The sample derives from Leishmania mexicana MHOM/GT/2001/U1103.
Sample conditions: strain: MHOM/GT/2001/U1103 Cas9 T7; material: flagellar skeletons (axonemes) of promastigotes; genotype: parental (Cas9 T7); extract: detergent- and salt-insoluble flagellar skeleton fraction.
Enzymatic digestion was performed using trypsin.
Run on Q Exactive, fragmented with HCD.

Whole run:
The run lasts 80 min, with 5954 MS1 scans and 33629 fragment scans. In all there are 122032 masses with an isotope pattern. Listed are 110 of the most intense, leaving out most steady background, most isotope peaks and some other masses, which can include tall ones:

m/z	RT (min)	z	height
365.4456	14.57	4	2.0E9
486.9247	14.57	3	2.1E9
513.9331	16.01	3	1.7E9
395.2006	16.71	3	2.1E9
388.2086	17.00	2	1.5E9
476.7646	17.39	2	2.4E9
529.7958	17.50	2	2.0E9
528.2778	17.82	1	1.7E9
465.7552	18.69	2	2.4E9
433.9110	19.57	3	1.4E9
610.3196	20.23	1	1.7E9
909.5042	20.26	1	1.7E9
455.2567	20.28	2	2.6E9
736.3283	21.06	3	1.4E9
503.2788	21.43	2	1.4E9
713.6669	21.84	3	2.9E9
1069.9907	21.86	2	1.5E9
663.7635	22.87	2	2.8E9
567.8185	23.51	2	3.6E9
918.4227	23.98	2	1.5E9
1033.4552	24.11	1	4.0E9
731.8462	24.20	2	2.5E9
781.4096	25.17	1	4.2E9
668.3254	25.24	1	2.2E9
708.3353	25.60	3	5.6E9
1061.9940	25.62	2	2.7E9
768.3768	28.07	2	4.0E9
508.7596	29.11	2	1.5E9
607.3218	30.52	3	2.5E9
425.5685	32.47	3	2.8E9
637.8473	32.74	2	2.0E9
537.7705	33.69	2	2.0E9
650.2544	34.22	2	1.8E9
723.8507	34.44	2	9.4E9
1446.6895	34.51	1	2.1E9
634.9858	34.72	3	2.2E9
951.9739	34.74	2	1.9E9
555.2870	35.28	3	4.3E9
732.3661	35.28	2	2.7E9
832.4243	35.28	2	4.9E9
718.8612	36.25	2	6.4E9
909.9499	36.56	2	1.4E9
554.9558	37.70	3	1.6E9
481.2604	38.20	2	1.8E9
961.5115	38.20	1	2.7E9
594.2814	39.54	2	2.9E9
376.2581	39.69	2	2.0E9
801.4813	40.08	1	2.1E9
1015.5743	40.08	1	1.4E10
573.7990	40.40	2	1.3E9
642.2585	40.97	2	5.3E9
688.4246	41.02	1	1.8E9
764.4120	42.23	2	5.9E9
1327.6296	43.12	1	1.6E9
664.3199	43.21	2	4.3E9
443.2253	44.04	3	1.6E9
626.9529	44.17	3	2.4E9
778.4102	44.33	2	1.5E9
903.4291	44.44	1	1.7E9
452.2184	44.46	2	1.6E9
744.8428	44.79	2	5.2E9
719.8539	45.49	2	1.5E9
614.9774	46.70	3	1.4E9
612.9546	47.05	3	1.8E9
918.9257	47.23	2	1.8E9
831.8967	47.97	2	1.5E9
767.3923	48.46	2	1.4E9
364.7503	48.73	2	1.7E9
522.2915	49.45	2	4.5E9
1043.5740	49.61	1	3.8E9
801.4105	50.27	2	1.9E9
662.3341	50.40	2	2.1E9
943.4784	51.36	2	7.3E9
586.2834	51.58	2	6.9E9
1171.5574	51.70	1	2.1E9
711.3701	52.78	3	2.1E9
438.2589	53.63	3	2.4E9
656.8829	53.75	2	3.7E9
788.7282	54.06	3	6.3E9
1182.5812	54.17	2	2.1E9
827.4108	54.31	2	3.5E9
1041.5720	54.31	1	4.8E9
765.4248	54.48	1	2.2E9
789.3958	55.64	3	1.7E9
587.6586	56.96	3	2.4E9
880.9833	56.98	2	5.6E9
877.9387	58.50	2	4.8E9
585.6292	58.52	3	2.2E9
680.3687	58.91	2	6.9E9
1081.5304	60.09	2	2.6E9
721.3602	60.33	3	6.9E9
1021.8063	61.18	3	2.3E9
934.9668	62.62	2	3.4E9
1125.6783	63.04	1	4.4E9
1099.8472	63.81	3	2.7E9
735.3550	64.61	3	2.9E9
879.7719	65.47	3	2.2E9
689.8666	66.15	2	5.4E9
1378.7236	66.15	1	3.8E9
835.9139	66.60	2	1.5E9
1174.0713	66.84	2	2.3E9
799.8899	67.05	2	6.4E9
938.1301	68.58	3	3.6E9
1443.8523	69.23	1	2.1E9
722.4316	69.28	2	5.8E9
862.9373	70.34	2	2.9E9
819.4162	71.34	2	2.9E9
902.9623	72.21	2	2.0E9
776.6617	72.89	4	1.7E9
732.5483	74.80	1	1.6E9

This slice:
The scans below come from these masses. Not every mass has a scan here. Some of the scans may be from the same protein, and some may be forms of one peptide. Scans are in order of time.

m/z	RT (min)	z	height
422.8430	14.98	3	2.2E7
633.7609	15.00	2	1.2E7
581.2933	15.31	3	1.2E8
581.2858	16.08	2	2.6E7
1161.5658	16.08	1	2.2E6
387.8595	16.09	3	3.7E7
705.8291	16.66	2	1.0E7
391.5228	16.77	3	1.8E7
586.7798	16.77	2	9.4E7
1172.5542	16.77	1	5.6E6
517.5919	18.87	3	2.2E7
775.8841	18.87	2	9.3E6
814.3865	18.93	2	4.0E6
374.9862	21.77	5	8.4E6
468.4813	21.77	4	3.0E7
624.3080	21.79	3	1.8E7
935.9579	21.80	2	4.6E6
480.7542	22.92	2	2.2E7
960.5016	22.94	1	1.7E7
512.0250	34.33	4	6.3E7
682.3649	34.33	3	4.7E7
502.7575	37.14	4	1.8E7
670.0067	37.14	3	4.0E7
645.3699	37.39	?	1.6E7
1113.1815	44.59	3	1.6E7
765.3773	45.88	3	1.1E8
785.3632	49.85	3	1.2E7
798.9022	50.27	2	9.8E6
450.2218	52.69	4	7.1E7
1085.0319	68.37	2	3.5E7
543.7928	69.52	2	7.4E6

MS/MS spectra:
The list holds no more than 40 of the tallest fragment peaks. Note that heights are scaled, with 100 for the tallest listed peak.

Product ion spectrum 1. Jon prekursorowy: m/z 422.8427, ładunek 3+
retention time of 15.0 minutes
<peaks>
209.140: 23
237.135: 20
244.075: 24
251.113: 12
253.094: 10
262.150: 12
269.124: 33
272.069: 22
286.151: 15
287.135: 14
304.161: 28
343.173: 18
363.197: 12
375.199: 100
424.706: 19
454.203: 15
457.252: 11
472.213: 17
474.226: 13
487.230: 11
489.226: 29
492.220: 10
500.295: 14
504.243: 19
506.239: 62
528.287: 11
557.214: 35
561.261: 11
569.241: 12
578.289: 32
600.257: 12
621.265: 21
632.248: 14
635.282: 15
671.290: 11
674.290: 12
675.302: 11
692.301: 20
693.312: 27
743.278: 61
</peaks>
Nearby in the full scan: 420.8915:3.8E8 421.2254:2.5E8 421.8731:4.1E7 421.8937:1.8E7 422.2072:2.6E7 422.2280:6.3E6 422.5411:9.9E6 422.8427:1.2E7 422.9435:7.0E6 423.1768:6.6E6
Fragment ions: 304.161 y2 +ER; 375.199 y3 +A; 506.239 y4 +M; 621.265 y5 +D; 692.301 y6 +A; 424.706 y7²⁺ +R; 489.226 y8²⁺ +E; 569.241 y9²⁺ +C(+57.02); 286.151 y2-H2O; 287.135 y2-NH3; 674.290 y6-H2O; 272.069 b2-H2O; 557.214 b4-H2O; 743.278 b6-H2O; 343.173 int RAD; 472.213 int ERAD
Sequence: EC(+57.02)ERADMAER [90%]

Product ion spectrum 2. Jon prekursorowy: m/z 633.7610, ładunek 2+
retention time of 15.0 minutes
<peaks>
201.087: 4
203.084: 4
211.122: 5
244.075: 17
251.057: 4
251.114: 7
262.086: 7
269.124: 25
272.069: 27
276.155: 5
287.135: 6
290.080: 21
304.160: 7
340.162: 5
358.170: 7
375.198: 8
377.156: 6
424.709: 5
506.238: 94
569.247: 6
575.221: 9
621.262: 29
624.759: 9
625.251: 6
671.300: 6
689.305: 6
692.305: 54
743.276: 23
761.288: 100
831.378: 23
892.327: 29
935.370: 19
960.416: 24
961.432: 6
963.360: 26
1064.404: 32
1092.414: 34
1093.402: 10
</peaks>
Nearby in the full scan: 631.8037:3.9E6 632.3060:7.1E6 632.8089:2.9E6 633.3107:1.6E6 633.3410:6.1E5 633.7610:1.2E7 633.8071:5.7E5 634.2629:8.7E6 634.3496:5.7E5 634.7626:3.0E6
Same neutral mass as scan 1, in a different charge state and at about the same time. The peaks in common include that scan's y2, y3, y4, y5, y6, y7²⁺ and y9²⁺.
Fragment ions: 304.160 y2 +ER; 375.198 y3 +A; 506.238 y4 +M; 621.262 y5 +D; 692.305 y6 +A; 424.709 y7²⁺ +R; 569.247 y9²⁺ +C(+57.02)E; 290.080 b2 +EC(+57.02); 575.221 b4 +ER; 761.288 b6 +AD; 892.327 b7 +M; 963.360 b8 +A; 1092.414 b9 +E; 287.135 y2-NH3; 358.170 y3-NH3; 831.378 y7-NH3; 960.416 y8-NH3; 272.069 b2-H2O; 743.276 b6-H2O; 262.086 a2; 935.370 a8; 624.759 p-H2O²⁺; 625.251 p-NH3²⁺; 201.087 int AE; 203.084 int MA
Sequence: EC(+57.02)ERADMAER [90%]

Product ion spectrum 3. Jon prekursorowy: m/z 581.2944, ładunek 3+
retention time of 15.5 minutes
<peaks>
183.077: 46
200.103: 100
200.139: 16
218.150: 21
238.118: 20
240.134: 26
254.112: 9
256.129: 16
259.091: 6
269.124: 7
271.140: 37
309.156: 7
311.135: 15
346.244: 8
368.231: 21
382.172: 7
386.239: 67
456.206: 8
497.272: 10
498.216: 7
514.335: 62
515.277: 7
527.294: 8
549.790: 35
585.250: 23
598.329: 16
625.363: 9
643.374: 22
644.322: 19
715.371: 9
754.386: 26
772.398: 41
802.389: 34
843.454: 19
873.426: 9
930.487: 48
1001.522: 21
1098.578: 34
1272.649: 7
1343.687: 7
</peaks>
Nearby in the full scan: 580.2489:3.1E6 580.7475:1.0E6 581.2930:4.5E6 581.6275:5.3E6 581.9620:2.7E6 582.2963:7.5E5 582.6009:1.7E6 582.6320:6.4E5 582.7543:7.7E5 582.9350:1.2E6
Fragment ions: none made
Sequence: unidentified

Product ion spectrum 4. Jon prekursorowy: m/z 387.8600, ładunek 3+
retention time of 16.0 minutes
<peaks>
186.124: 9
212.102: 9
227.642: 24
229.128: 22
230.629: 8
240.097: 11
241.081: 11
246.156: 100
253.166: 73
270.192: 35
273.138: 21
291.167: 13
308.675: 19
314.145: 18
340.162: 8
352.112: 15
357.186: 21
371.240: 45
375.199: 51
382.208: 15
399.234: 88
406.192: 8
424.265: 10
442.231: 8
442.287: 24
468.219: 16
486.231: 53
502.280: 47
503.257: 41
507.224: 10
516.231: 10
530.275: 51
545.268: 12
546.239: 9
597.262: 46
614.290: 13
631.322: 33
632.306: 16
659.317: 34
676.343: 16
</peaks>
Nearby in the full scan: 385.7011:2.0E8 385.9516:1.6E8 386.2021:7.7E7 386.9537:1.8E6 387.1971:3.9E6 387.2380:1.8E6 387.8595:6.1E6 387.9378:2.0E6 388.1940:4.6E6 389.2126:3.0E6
Fragment ions: 246.156 y2 +AR; 375.199 y3 +E; 503.257 y4 +Q; 270.192 b2 +IR; 399.234 b3 +E; 530.275 b4 +M; 659.317 b5 +E; 229.128 y2-NH3; 357.186 y3-H2O; 486.231 y4-NH3; 614.290 y5-H2O; 516.231 y8-NH3²⁺; 253.166 b2-NH3; 382.208 b3-NH3; 371.240 a3; 502.280 a4; 631.322 a5
Sequence: IREMEQEAR [99%]

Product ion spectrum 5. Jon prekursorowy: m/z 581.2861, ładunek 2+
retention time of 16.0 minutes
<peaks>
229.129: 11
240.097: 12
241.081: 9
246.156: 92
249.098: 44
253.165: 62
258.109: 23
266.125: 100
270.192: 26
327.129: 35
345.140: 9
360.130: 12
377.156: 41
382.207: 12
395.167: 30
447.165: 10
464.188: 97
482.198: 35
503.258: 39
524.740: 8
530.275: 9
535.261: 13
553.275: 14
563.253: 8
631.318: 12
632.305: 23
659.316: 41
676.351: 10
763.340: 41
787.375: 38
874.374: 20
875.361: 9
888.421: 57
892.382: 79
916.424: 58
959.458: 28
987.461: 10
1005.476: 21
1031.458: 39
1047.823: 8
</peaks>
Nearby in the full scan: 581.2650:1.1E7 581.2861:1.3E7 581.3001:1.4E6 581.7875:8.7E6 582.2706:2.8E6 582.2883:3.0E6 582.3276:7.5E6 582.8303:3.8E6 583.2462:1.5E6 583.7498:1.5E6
Same neutral mass as scan 4, at another charge and at about the same time. Recurring here: scan 4's b2, b4, b5, y2 and y4.
Fragment ions: 246.156 y2 +AR; 503.258 y4 +QE; 632.305 y5 +E; 763.340 y6 +M; 892.382 y7 +E; 524.740 y8²⁺ +R; 270.192 b2 +IR; 530.275 b4 +EM; 659.316 b5 +E; 787.375 b6 +Q; 916.424 b7 +E; 987.461 b8 +A; 229.129 y2-NH3; 874.374 y7-H2O; 875.361 y7-NH3; 1031.458 y8-NH3; 253.165 b2-NH3; 382.207 b3-NH3; 631.318 a5; 888.421 a7; 959.458 a8; 240.097 int EQ-H2O; 258.109 int EQ
Sequence: IREMEQEAR [99%]

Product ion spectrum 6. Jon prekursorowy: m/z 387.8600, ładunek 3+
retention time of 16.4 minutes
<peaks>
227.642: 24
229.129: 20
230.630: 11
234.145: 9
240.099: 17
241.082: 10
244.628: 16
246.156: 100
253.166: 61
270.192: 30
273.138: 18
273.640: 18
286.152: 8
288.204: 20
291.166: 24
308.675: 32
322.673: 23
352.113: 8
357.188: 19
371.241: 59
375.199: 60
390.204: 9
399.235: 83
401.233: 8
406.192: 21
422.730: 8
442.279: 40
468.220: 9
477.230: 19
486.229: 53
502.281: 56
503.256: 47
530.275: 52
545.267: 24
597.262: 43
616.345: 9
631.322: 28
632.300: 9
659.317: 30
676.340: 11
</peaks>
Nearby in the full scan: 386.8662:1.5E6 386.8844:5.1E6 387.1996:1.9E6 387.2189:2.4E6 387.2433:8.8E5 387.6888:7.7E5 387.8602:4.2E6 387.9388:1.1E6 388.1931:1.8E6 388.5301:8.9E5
Same precursor as scan 4 and at about the same time. Shared peaks include scan 4's b2, b3, b4, b5, y2, y3 and y4.
Fragment ions: 246.156 y2 +AR; 375.199 y3 +E; 503.256 y4 +Q; 632.300 y5 +E; 270.192 b2 +IR; 399.235 b3 +E; 530.275 b4 +M; 659.317 b5 +E; 229.129 y2-NH3; 357.188 y3-H2O; 486.229 y4-NH3; 253.166 b2-NH3; 371.241 a3; 502.281 a4; 631.322 a5; 286.152 int RE
Sequence: IREMEQEAR [99%]

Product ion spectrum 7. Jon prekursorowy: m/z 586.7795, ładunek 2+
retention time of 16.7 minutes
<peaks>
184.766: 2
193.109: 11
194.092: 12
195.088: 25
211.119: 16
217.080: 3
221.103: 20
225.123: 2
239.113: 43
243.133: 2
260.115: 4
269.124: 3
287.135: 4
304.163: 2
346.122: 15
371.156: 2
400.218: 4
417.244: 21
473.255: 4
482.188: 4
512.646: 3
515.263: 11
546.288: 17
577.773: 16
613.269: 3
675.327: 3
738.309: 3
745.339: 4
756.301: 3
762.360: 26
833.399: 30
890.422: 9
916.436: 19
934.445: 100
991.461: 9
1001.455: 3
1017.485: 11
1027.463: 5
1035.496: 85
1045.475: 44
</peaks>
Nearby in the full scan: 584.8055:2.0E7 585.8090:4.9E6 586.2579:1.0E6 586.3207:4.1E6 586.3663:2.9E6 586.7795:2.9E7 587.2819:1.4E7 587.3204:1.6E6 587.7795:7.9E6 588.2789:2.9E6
Fragment ions: 304.163 y2 +ER; 417.244 y3 +L; 546.288 y4 +E; 675.327 y5 +E; 762.360 y6 +S; 833.399 y7 +A; 934.445 y8 +T; 1035.496 y9 +T; 239.113 b2 +HT; 287.135 y2-NH3; 400.218 y3-NH3; 745.339 y6-NH3; 916.436 y8-H2O; 1017.485 y9-H2O; 221.103 b2-H2O; 738.309 b7-H2O; 211.119 a2; 577.773 p-H2O²⁺; 217.080 int SE; 225.123 int EL-H2O; 243.133 int EL; 346.122 int SEE
Sequence: HTTASEELER [99%]

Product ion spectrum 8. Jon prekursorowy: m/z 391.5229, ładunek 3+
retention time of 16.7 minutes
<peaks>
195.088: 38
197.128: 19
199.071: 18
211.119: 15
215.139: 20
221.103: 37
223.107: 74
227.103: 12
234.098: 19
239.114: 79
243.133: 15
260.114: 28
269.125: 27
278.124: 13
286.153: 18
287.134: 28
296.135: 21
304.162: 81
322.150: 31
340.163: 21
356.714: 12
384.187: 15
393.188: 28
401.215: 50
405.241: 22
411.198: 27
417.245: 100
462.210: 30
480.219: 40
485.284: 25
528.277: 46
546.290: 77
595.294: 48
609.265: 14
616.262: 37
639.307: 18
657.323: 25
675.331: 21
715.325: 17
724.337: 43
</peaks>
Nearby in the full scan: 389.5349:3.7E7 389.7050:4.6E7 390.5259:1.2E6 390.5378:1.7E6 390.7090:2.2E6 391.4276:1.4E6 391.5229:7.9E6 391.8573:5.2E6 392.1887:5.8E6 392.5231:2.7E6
The same neutral mass as scan 7, in a different charge state and at about the same time. The peaks in common include scan 7's b2, y2, y3, y4 and y5.
Fragment ions: 304.162 y2 +ER; 417.245 y3 +L; 546.290 y4 +E; 675.331 y5 +E; 239.114 b2 +HT; 340.163 b3 +T; 411.198 b4 +A; 286.153 y2-H2O; 287.134 y2-NH3; 528.277 y4-H2O; 657.323 y5-H2O; 221.103 b2-H2O; 322.150 b3-H2O; 393.188 b4-H2O; 480.219 b5-H2O; 609.265 b6-H2O; 211.119 a2; 215.139 int EL-CO; 243.133 int EL
Sequence: HTTASEELER [99%]

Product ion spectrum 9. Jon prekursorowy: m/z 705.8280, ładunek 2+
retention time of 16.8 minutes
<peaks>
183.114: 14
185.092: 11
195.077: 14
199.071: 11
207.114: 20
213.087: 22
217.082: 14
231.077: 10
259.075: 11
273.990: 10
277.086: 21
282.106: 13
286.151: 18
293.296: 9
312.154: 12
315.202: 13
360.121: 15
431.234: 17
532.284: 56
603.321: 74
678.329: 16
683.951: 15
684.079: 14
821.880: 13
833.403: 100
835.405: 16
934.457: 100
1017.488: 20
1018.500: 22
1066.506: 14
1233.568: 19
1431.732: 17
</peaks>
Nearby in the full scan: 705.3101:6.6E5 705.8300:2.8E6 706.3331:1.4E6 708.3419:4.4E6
Fragment ions: 431.234 y3 +QQR; 532.284 y4 +T; 603.321 y5 +A; 833.403 y7 +ET; 934.457 y8 +T; 286.151 y2-NH3; 1017.488 y9-CH4SO; 1233.568 y11-CH4SO; 183.114 b2-H2O; 312.154 b3-H2O; 199.071 int SE-H2O; 217.082 int SE; 259.075 int EM(+15.99)-H2O; 277.086 int EM(+15.99); 1018.500 y9-CH4SO+i
Sequence: ISEM(+15.99)TETATQQR [90%]

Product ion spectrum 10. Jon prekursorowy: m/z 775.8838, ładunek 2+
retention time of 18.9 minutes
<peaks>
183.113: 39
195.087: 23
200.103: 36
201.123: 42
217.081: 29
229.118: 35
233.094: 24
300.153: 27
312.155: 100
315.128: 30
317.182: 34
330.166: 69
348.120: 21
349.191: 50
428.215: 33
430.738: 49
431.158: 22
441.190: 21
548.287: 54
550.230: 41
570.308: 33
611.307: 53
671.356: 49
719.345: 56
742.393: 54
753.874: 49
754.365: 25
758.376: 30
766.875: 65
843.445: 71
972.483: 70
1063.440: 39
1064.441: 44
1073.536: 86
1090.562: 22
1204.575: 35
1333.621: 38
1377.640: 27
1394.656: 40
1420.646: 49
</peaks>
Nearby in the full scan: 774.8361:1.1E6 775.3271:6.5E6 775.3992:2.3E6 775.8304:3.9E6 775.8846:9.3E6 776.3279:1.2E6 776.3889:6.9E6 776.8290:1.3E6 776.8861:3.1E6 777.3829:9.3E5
Fragment ions: 430.738 y7²⁺; 1090.562 y9 +TE; 611.307 y10²⁺ +M; 719.345 y12²⁺ +SE; 201.123 b2 +IS; 330.166 b3 +E; 570.308 y4-NH3; 671.356 y5-NH3; 742.393 y6-NH3; 843.445 y7-NH3; 972.483 y8-NH3; 1073.536 y9-NH3; 1204.575 y10-NH3; 1333.621 y11-NH3; 1420.646 y12-NH3; 183.113 b2-H2O; 312.155 b3-H2O; 766.875 p-H2O²⁺; 217.081 int SE; 233.094 int MT; 348.120 int SEM
Sequence: ISEMTETATQQRR [90%]

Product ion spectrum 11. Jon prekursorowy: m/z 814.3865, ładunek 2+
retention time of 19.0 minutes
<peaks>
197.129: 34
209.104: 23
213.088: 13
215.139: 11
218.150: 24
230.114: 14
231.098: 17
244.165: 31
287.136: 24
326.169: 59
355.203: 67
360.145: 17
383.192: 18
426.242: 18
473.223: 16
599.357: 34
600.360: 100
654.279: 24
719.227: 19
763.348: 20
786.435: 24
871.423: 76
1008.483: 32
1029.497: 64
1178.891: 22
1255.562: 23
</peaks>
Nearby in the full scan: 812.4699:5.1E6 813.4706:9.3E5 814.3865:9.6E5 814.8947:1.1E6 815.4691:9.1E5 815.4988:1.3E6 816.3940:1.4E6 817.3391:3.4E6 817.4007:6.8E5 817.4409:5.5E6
Fragment ions: 218.150 y2 +AK; 355.203 y3 +H; 426.242 y4 +A; 871.423 y8; 1008.483 y9 +H; 215.139 b2 +LT; 473.223 b4 +EE; 197.129 b2-H2O; 326.169 b3-H2O; 1255.562 b11-H2O; 209.104 int AH; 213.088 int TE-H2O; 231.098 int TE; 287.136 int QSA
Sequence: LTEEFHTEQSAHAK [99%]

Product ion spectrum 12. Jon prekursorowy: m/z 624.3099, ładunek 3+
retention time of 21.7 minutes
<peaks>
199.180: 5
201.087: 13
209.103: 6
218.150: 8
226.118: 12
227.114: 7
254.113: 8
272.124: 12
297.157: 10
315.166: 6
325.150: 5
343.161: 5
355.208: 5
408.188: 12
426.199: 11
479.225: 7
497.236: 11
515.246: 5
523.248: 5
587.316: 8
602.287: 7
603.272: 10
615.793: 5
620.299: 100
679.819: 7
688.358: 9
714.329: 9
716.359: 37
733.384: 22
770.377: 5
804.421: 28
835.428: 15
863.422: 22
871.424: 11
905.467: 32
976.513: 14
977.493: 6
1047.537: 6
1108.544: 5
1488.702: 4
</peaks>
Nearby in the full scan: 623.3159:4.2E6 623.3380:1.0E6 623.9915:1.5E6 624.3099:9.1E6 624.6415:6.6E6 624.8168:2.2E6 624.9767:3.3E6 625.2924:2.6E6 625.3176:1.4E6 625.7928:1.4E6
Compared with scan 11, the neutral mass is about 243.15 Da heavier. Recurring here: that scan's y2, y3 and y8. Moved by the same mass: that scan's b4 to 716.359 (b6 here).
Fragment ions: 218.150 y2 +AK; 355.208 y3 +H; 770.377 y7; 871.424 y8 +T; 587.316 b5; 716.359 b6 +E; 863.422 b7 +F; 615.793 b10²⁺ +HTE; 679.819 b11²⁺ +Q; 227.114 b2-NH3; 714.329 b12-H2O²⁺; 688.358 a6; 835.428 a7
Sequence: SRLTEEFHTEQSAHAK [99%]

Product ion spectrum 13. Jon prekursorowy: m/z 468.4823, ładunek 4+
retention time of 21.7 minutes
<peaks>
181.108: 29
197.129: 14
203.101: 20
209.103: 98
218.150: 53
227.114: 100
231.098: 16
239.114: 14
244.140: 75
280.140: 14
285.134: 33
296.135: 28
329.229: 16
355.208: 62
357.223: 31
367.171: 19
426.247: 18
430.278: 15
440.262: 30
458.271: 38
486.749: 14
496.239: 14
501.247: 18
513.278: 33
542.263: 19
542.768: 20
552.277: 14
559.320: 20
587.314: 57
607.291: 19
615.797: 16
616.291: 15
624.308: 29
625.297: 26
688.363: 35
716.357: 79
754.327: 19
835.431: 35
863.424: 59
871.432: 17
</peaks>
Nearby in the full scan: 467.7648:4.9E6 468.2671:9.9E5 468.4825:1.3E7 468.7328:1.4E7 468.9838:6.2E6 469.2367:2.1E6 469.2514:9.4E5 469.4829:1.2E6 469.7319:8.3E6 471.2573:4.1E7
The same neutral mass as scan 12, in a different charge state and at about the same time. The peaks in common include scan 12's b5, b6, b7, y2, y3 and y8.
Fragment ions: 218.150 y2 +AK; 355.208 y3 +H; 426.247 y4 +A; 513.278 y5 +S; 871.432 y8 +TEQ; 244.140 b2 +SR; 357.223 b3 +L; 458.271 b4 +T; 587.314 b5 +E; 716.357 b6 +E; 863.424 b7 +F; 624.308 y6-NH3; 227.114 b2-NH3; 440.262 b4-H2O; 542.263 b9-H2O²⁺; 329.229 a3; 430.278 a4; 559.320 a5; 688.363 a6; 835.431 a7; 181.108 int AH-CO; 203.101 int TE-CO; 209.103 int AH; 231.098 int TE; 239.114 int HT; 280.140 int AHA; 285.134 int FH; 296.135 int SAH; 367.171 int SAHA; 542.768 b9-H2O²⁺+i
Sequence: SRLTEEFHTEQSAHAK [99%]

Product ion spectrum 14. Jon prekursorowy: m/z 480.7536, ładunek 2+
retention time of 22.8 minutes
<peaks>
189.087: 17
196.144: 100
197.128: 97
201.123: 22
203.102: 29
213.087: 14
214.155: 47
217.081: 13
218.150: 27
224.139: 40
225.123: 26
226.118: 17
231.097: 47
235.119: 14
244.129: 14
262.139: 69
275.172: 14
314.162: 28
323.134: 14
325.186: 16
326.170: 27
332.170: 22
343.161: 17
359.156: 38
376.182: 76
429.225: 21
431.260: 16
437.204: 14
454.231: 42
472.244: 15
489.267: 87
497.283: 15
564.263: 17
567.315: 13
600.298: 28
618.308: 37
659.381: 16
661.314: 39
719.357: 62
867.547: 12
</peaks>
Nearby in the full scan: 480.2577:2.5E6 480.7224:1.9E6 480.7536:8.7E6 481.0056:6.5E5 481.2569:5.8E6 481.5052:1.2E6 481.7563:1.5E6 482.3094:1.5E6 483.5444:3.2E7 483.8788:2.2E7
Fragment ions: 262.139 y2 +DK; 376.182 y3 +N; 489.267 y4 +L; 618.308 y5 +E; 719.357 y6 +T; 472.244 b4; 244.129 y2-H2O; 359.156 y3-NH3; 600.298 y5-H2O; 224.139 b2-H2O; 225.123 b2-NH3; 325.186 b3-H2O; 326.170 b3-NH3; 454.231 b4-H2O; 567.315 b5-H2O; 214.155 a2; 203.102 int TE-CO; 213.087 int TE-H2O; 231.097 int TE; 343.161 int LND
Sequence: QLTELNDK [99%]

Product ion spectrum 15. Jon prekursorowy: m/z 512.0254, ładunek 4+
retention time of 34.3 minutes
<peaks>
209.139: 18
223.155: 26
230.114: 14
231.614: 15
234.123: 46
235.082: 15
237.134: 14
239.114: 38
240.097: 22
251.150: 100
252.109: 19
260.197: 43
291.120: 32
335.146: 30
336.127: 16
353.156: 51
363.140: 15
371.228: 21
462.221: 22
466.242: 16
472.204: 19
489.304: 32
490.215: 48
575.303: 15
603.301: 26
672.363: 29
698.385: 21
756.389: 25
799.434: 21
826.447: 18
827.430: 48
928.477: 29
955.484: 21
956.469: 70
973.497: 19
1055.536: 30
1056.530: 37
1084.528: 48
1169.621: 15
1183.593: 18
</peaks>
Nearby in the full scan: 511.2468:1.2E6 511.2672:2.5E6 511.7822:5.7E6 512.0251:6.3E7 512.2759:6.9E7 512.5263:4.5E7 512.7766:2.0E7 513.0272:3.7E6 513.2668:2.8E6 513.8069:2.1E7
Fragment ions: 260.197 y2 +LK; 672.363 y11²⁺; 251.150 b2 +IH; 466.242 b4 +TN; 603.301 b5 +H; 371.228 y3-NH3; 1055.536 b9-H2O; 756.389 b13-NH3²⁺; 223.155 a2; 575.303 a5; 335.146 int HTN-H2O; 353.156 int HTN; 490.215 int HTNH; 1056.530 b9-H2O+i
Sequence: IHTNHVEELRVEAEQLK [90%]

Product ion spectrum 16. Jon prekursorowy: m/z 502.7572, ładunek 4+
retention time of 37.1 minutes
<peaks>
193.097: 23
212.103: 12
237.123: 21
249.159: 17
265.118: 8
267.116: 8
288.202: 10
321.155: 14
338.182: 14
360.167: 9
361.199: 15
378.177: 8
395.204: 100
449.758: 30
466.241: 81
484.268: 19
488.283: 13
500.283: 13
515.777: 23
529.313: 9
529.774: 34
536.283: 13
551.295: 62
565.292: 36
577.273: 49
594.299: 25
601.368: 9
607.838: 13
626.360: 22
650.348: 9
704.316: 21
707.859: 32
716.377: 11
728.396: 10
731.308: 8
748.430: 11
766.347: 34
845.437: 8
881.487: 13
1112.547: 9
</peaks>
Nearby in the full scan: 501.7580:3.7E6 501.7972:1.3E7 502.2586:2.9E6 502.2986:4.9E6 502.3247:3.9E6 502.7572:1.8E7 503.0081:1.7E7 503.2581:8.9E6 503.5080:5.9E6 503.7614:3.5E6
Fragment ions: 338.182 y2 +YR; 395.204 y3 +G; 466.241 y4 +A; 594.299 y5 +Q; 766.347 y7 +GD; 500.283 b4; 449.758 b7²⁺ +RLE; 529.774 b8²⁺ +C(+57.02); 565.292 b9²⁺ +A; 650.348 b11²⁺ +IG; 707.859 b12²⁺ +D; 321.155 y2-NH3; 378.177 y3-NH3; 577.273 y5-NH3; 881.487 b7-NH3; 1112.547 b9-NH3
Sequence: RTIERLEC(+57.02)AIGDQAGYR [99%]

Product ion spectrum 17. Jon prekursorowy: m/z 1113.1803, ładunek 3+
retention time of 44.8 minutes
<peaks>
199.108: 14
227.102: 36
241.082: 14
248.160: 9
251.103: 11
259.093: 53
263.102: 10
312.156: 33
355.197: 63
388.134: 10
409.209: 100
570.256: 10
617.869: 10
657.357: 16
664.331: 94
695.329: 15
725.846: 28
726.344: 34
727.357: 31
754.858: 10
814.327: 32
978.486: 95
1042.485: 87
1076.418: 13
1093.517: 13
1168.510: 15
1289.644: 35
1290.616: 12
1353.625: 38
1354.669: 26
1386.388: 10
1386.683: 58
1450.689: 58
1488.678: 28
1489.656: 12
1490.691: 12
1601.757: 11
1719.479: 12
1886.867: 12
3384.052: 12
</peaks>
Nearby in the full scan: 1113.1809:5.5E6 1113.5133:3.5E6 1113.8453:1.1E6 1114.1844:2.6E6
Fragment ions: none made
Sequence: unknown

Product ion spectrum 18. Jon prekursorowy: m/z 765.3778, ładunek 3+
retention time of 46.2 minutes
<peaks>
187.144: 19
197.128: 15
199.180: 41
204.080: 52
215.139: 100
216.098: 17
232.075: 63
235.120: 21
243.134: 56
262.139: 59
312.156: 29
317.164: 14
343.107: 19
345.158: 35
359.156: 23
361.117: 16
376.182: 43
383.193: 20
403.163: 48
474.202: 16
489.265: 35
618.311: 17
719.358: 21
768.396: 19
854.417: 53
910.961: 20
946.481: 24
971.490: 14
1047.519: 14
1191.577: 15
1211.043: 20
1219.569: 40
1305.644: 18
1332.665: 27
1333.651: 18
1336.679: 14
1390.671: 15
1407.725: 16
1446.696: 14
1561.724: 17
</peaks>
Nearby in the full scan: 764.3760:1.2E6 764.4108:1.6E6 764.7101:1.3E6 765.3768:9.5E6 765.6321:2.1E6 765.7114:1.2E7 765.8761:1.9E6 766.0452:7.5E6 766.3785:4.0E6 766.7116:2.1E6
Against scan 14, the neutral mass is about 1333.62 Da heavier. Shared peaks include that scan's y2, y3, y4, y5 and y6.
Fragment ions: 262.139 y2 +DK; 376.182 y3 +N; 489.265 y4 +L; 618.311 y5 +E; 719.358 y6 +T; 1336.679 y11; 1407.725 y12 +A; 768.396 y13²⁺ +Q; 854.417 y15²⁺ +GD; 910.961 y16²⁺ +I; 946.481 y17²⁺ +A; 243.134 b2 +LE; 403.163 b3 +C(+57.02); 474.202 b4 +A; 359.156 y3-NH3; 215.139 a2; 204.080 int C(+57.02)A-CO; 232.075 int C(+57.02)A; 343.107 int EC(+57.02)A-H2O; 345.158 int C(+57.02)AI; 361.117 int EC(+57.02)A
Sequence: LEC(+57.02)AIGDQAGYRQLTELNDK [99%]

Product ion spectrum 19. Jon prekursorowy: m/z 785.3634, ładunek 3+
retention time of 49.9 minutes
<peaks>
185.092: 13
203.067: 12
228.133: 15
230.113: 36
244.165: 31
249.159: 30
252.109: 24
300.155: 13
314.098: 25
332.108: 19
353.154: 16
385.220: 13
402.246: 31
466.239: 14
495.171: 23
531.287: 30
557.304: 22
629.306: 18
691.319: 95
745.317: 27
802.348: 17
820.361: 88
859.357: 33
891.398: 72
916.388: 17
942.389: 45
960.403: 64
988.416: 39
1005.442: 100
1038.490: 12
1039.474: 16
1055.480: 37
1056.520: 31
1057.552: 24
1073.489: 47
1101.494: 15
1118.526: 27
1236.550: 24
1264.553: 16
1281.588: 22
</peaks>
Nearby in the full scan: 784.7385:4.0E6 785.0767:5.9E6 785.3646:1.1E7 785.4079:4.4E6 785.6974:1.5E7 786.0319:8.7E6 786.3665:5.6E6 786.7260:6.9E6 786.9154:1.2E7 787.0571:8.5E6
Fragment ions: 402.246 y3 +NLR; 531.287 y4 +E; 691.319 y5 +C(+57.02); 820.361 y6 +E; 891.398 y7 +A; 1005.442 y8 +N; 1118.526 y9 +L; 1281.588 y10 +Y; 203.067 b2 +DS; 332.108 b3 +E; 495.171 b4 +Y; 745.317 b6 +IH; 859.357 b7 +N; 960.403 b8 +T; 1073.489 b9 +I; 1236.550 b10 +Y; 385.220 y3-NH3; 802.348 y6-H2O; 988.416 y8-NH3; 1101.494 y9-NH3; 1264.553 y10-NH3; 314.098 b3-H2O; 942.389 b8-H2O; 1055.480 b9-H2O; 228.133 int LN; 252.109 int HN; 353.154 int HNT; 466.239 int IHNT
Sequence: DSEYIHNTIYLNAEC(+57.02)ENLR [99%]

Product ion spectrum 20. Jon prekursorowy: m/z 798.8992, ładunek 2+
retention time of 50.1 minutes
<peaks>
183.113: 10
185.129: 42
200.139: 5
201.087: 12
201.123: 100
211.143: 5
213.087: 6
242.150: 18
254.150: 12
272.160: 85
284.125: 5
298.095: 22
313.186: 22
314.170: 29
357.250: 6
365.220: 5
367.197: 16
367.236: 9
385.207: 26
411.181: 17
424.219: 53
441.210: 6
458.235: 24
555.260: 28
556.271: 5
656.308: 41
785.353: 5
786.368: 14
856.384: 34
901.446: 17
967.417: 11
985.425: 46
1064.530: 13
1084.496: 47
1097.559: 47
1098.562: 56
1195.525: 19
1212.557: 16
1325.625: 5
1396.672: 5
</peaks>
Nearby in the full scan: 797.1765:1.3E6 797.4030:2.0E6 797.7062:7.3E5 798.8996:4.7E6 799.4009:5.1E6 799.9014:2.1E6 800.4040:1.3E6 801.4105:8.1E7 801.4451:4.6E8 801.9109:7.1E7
Fragment ions: 367.197 y3 +GYK; 424.219 y4 +G; 555.260 y5 +M; 656.308 y6 +T; 785.353 y7 +E; 856.384 y8 +A; 985.425 y9 +E; 1084.496 y10 +V; 1212.557 y11 +Q; 1396.672 y13 +AL; 201.123 b2 +TV; 272.160 b3 +A; 967.417 y9-H2O; 1195.525 y11-NH3; 183.113 b2-H2O; 254.150 b3-H2O; 367.236 b4-H2O; 185.129 int AL; 201.087 int EA; 242.150 int LQ; 313.186 int ALQ
Sequence: TVALQVEAETMGGYK [99%]

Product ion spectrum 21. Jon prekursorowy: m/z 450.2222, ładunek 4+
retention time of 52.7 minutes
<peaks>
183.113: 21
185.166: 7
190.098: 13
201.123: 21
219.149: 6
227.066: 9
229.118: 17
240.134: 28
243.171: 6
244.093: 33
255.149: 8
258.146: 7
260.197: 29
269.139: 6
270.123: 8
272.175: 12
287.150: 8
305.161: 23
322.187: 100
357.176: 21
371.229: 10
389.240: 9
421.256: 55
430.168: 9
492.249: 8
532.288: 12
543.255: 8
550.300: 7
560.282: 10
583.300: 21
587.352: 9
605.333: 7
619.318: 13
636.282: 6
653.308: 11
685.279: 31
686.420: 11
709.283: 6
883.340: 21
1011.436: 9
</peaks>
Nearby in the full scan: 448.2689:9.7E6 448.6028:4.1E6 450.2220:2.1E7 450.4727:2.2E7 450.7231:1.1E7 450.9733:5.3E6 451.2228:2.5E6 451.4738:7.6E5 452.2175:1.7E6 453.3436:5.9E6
Fragment ions: none made
Sequence: unassigned

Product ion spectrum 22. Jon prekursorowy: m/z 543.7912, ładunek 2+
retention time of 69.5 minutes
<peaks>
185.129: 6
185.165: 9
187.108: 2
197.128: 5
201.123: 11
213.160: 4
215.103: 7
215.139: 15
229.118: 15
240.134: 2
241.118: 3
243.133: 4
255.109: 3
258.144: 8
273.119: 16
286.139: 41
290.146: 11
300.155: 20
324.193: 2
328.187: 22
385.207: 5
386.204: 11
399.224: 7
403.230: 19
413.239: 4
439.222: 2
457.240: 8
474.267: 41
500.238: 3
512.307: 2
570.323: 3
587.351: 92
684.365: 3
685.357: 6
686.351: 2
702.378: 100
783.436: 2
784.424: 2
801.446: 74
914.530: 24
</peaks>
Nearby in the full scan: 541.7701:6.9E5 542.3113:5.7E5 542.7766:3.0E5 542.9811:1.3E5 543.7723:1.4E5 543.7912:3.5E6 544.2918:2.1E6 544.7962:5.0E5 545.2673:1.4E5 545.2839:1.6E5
Fragment ions: 702.378 y6; 801.446 y7 +V; 215.103 b2 +VD; 286.139 b3 +A; 385.207 b4 +V; 684.365 y6-H2O; 685.357 y6-NH3; 783.436 y7-H2O; 784.424 y7-NH3; 187.108 a2; 258.144 a3; 201.123 int VT
Sequence: VDAVTPESLR [50%]

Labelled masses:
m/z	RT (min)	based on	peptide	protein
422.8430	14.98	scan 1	EC(+57.02)ERADMAER	Uncharacterized protein (E9ATW8)
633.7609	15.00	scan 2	EC(+57.02)ERADMAER	Uncharacterized protein (E9ATW8)
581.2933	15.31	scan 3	unknown	-
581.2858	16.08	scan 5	IREMEQEAR	Uncharacterized protein (E9ATW8)
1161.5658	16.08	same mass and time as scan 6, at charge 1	IREMEQEAR	Uncharacterized protein (E9ATW8)
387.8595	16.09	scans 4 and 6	IREMEQEAR	Uncharacterized protein (E9ATW8)
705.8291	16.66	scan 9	ISEM(+15.99)TETATQQR	Uncharacterized protein (E9ATW8)
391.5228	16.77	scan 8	HTTASEELER	Uncharacterized protein (E9ATW8)
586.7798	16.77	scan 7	HTTASEELER	Uncharacterized protein (E9ATW8)
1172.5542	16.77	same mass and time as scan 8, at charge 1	HTTASEELER	Uncharacterized protein (E9ATW8)
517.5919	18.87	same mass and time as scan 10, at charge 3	ISEMTETATQQRR	Uncharacterized protein (E9ATW8)
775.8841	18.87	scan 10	ISEMTETATQQRR	Uncharacterized protein (E9ATW8)
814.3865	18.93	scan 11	LTEEFHTEQSAHAK	Uncharacterized protein (E9ATW8)
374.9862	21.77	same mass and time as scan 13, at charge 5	SRLTEEFHTEQSAHAK	Uncharacterized protein (E9ATW8)
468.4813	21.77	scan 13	SRLTEEFHTEQSAHAK	Uncharacterized protein (E9ATW8)
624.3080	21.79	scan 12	SRLTEEFHTEQSAHAK	Uncharacterized protein (E9ATW8)
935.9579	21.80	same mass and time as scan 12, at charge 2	SRLTEEFHTEQSAHAK	Uncharacterized protein (E9ATW8)
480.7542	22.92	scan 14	QLTELNDK	Uncharacterized protein (E9ATW8)
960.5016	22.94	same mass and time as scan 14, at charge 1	QLTELNDK	Uncharacterized protein (E9ATW8)
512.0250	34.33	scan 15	IHTNHVEELRVEAEQLK	Uncharacterized protein (E9ATW8)
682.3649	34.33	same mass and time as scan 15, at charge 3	IHTNHVEELRVEAEQLK	Uncharacterized protein (E9ATW8)
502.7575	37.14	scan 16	RTIERLEC(+57.02)AIGDQAGYR	Uncharacterized protein (E9ATW8)
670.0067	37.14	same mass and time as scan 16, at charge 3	RTIERLEC(+57.02)AIGDQAGYR	Uncharacterized protein (E9ATW8)
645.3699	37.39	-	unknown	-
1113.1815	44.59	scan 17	unknown	-
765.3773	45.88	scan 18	LEC(+57.02)AIGDQAGYRQLTELNDK	Uncharacterized protein (E9ATW8)
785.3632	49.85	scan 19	DSEYIHNTIYLNAEC(+57.02)ENLR	Uncharacterized protein (E9ATW8)
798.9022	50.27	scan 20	TVALQVEAETMGGYK	Uncharacterized protein (E9ATW8)
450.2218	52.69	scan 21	unknown	-
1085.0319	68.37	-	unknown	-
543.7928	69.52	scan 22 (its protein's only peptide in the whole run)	VDAVTPESLR (only a guess)	Mitochondrial processing peptide beta subunit,putative (E9AJF2), if the peptide is right (rests on one peptide)

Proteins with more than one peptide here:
- Scans 1, 2, 4, 5, 6, 7, 8, 9, 10, 11, 12, 13, 14, 15, 16, 18, 19 and 20: 13 peptides of Uncharacterized protein (LMXM_36_5340, E9ATW8). These scans cover residues 510-519, 528-546, 549-604, 613-621, 650-674 and 693-707 of its 863 residues.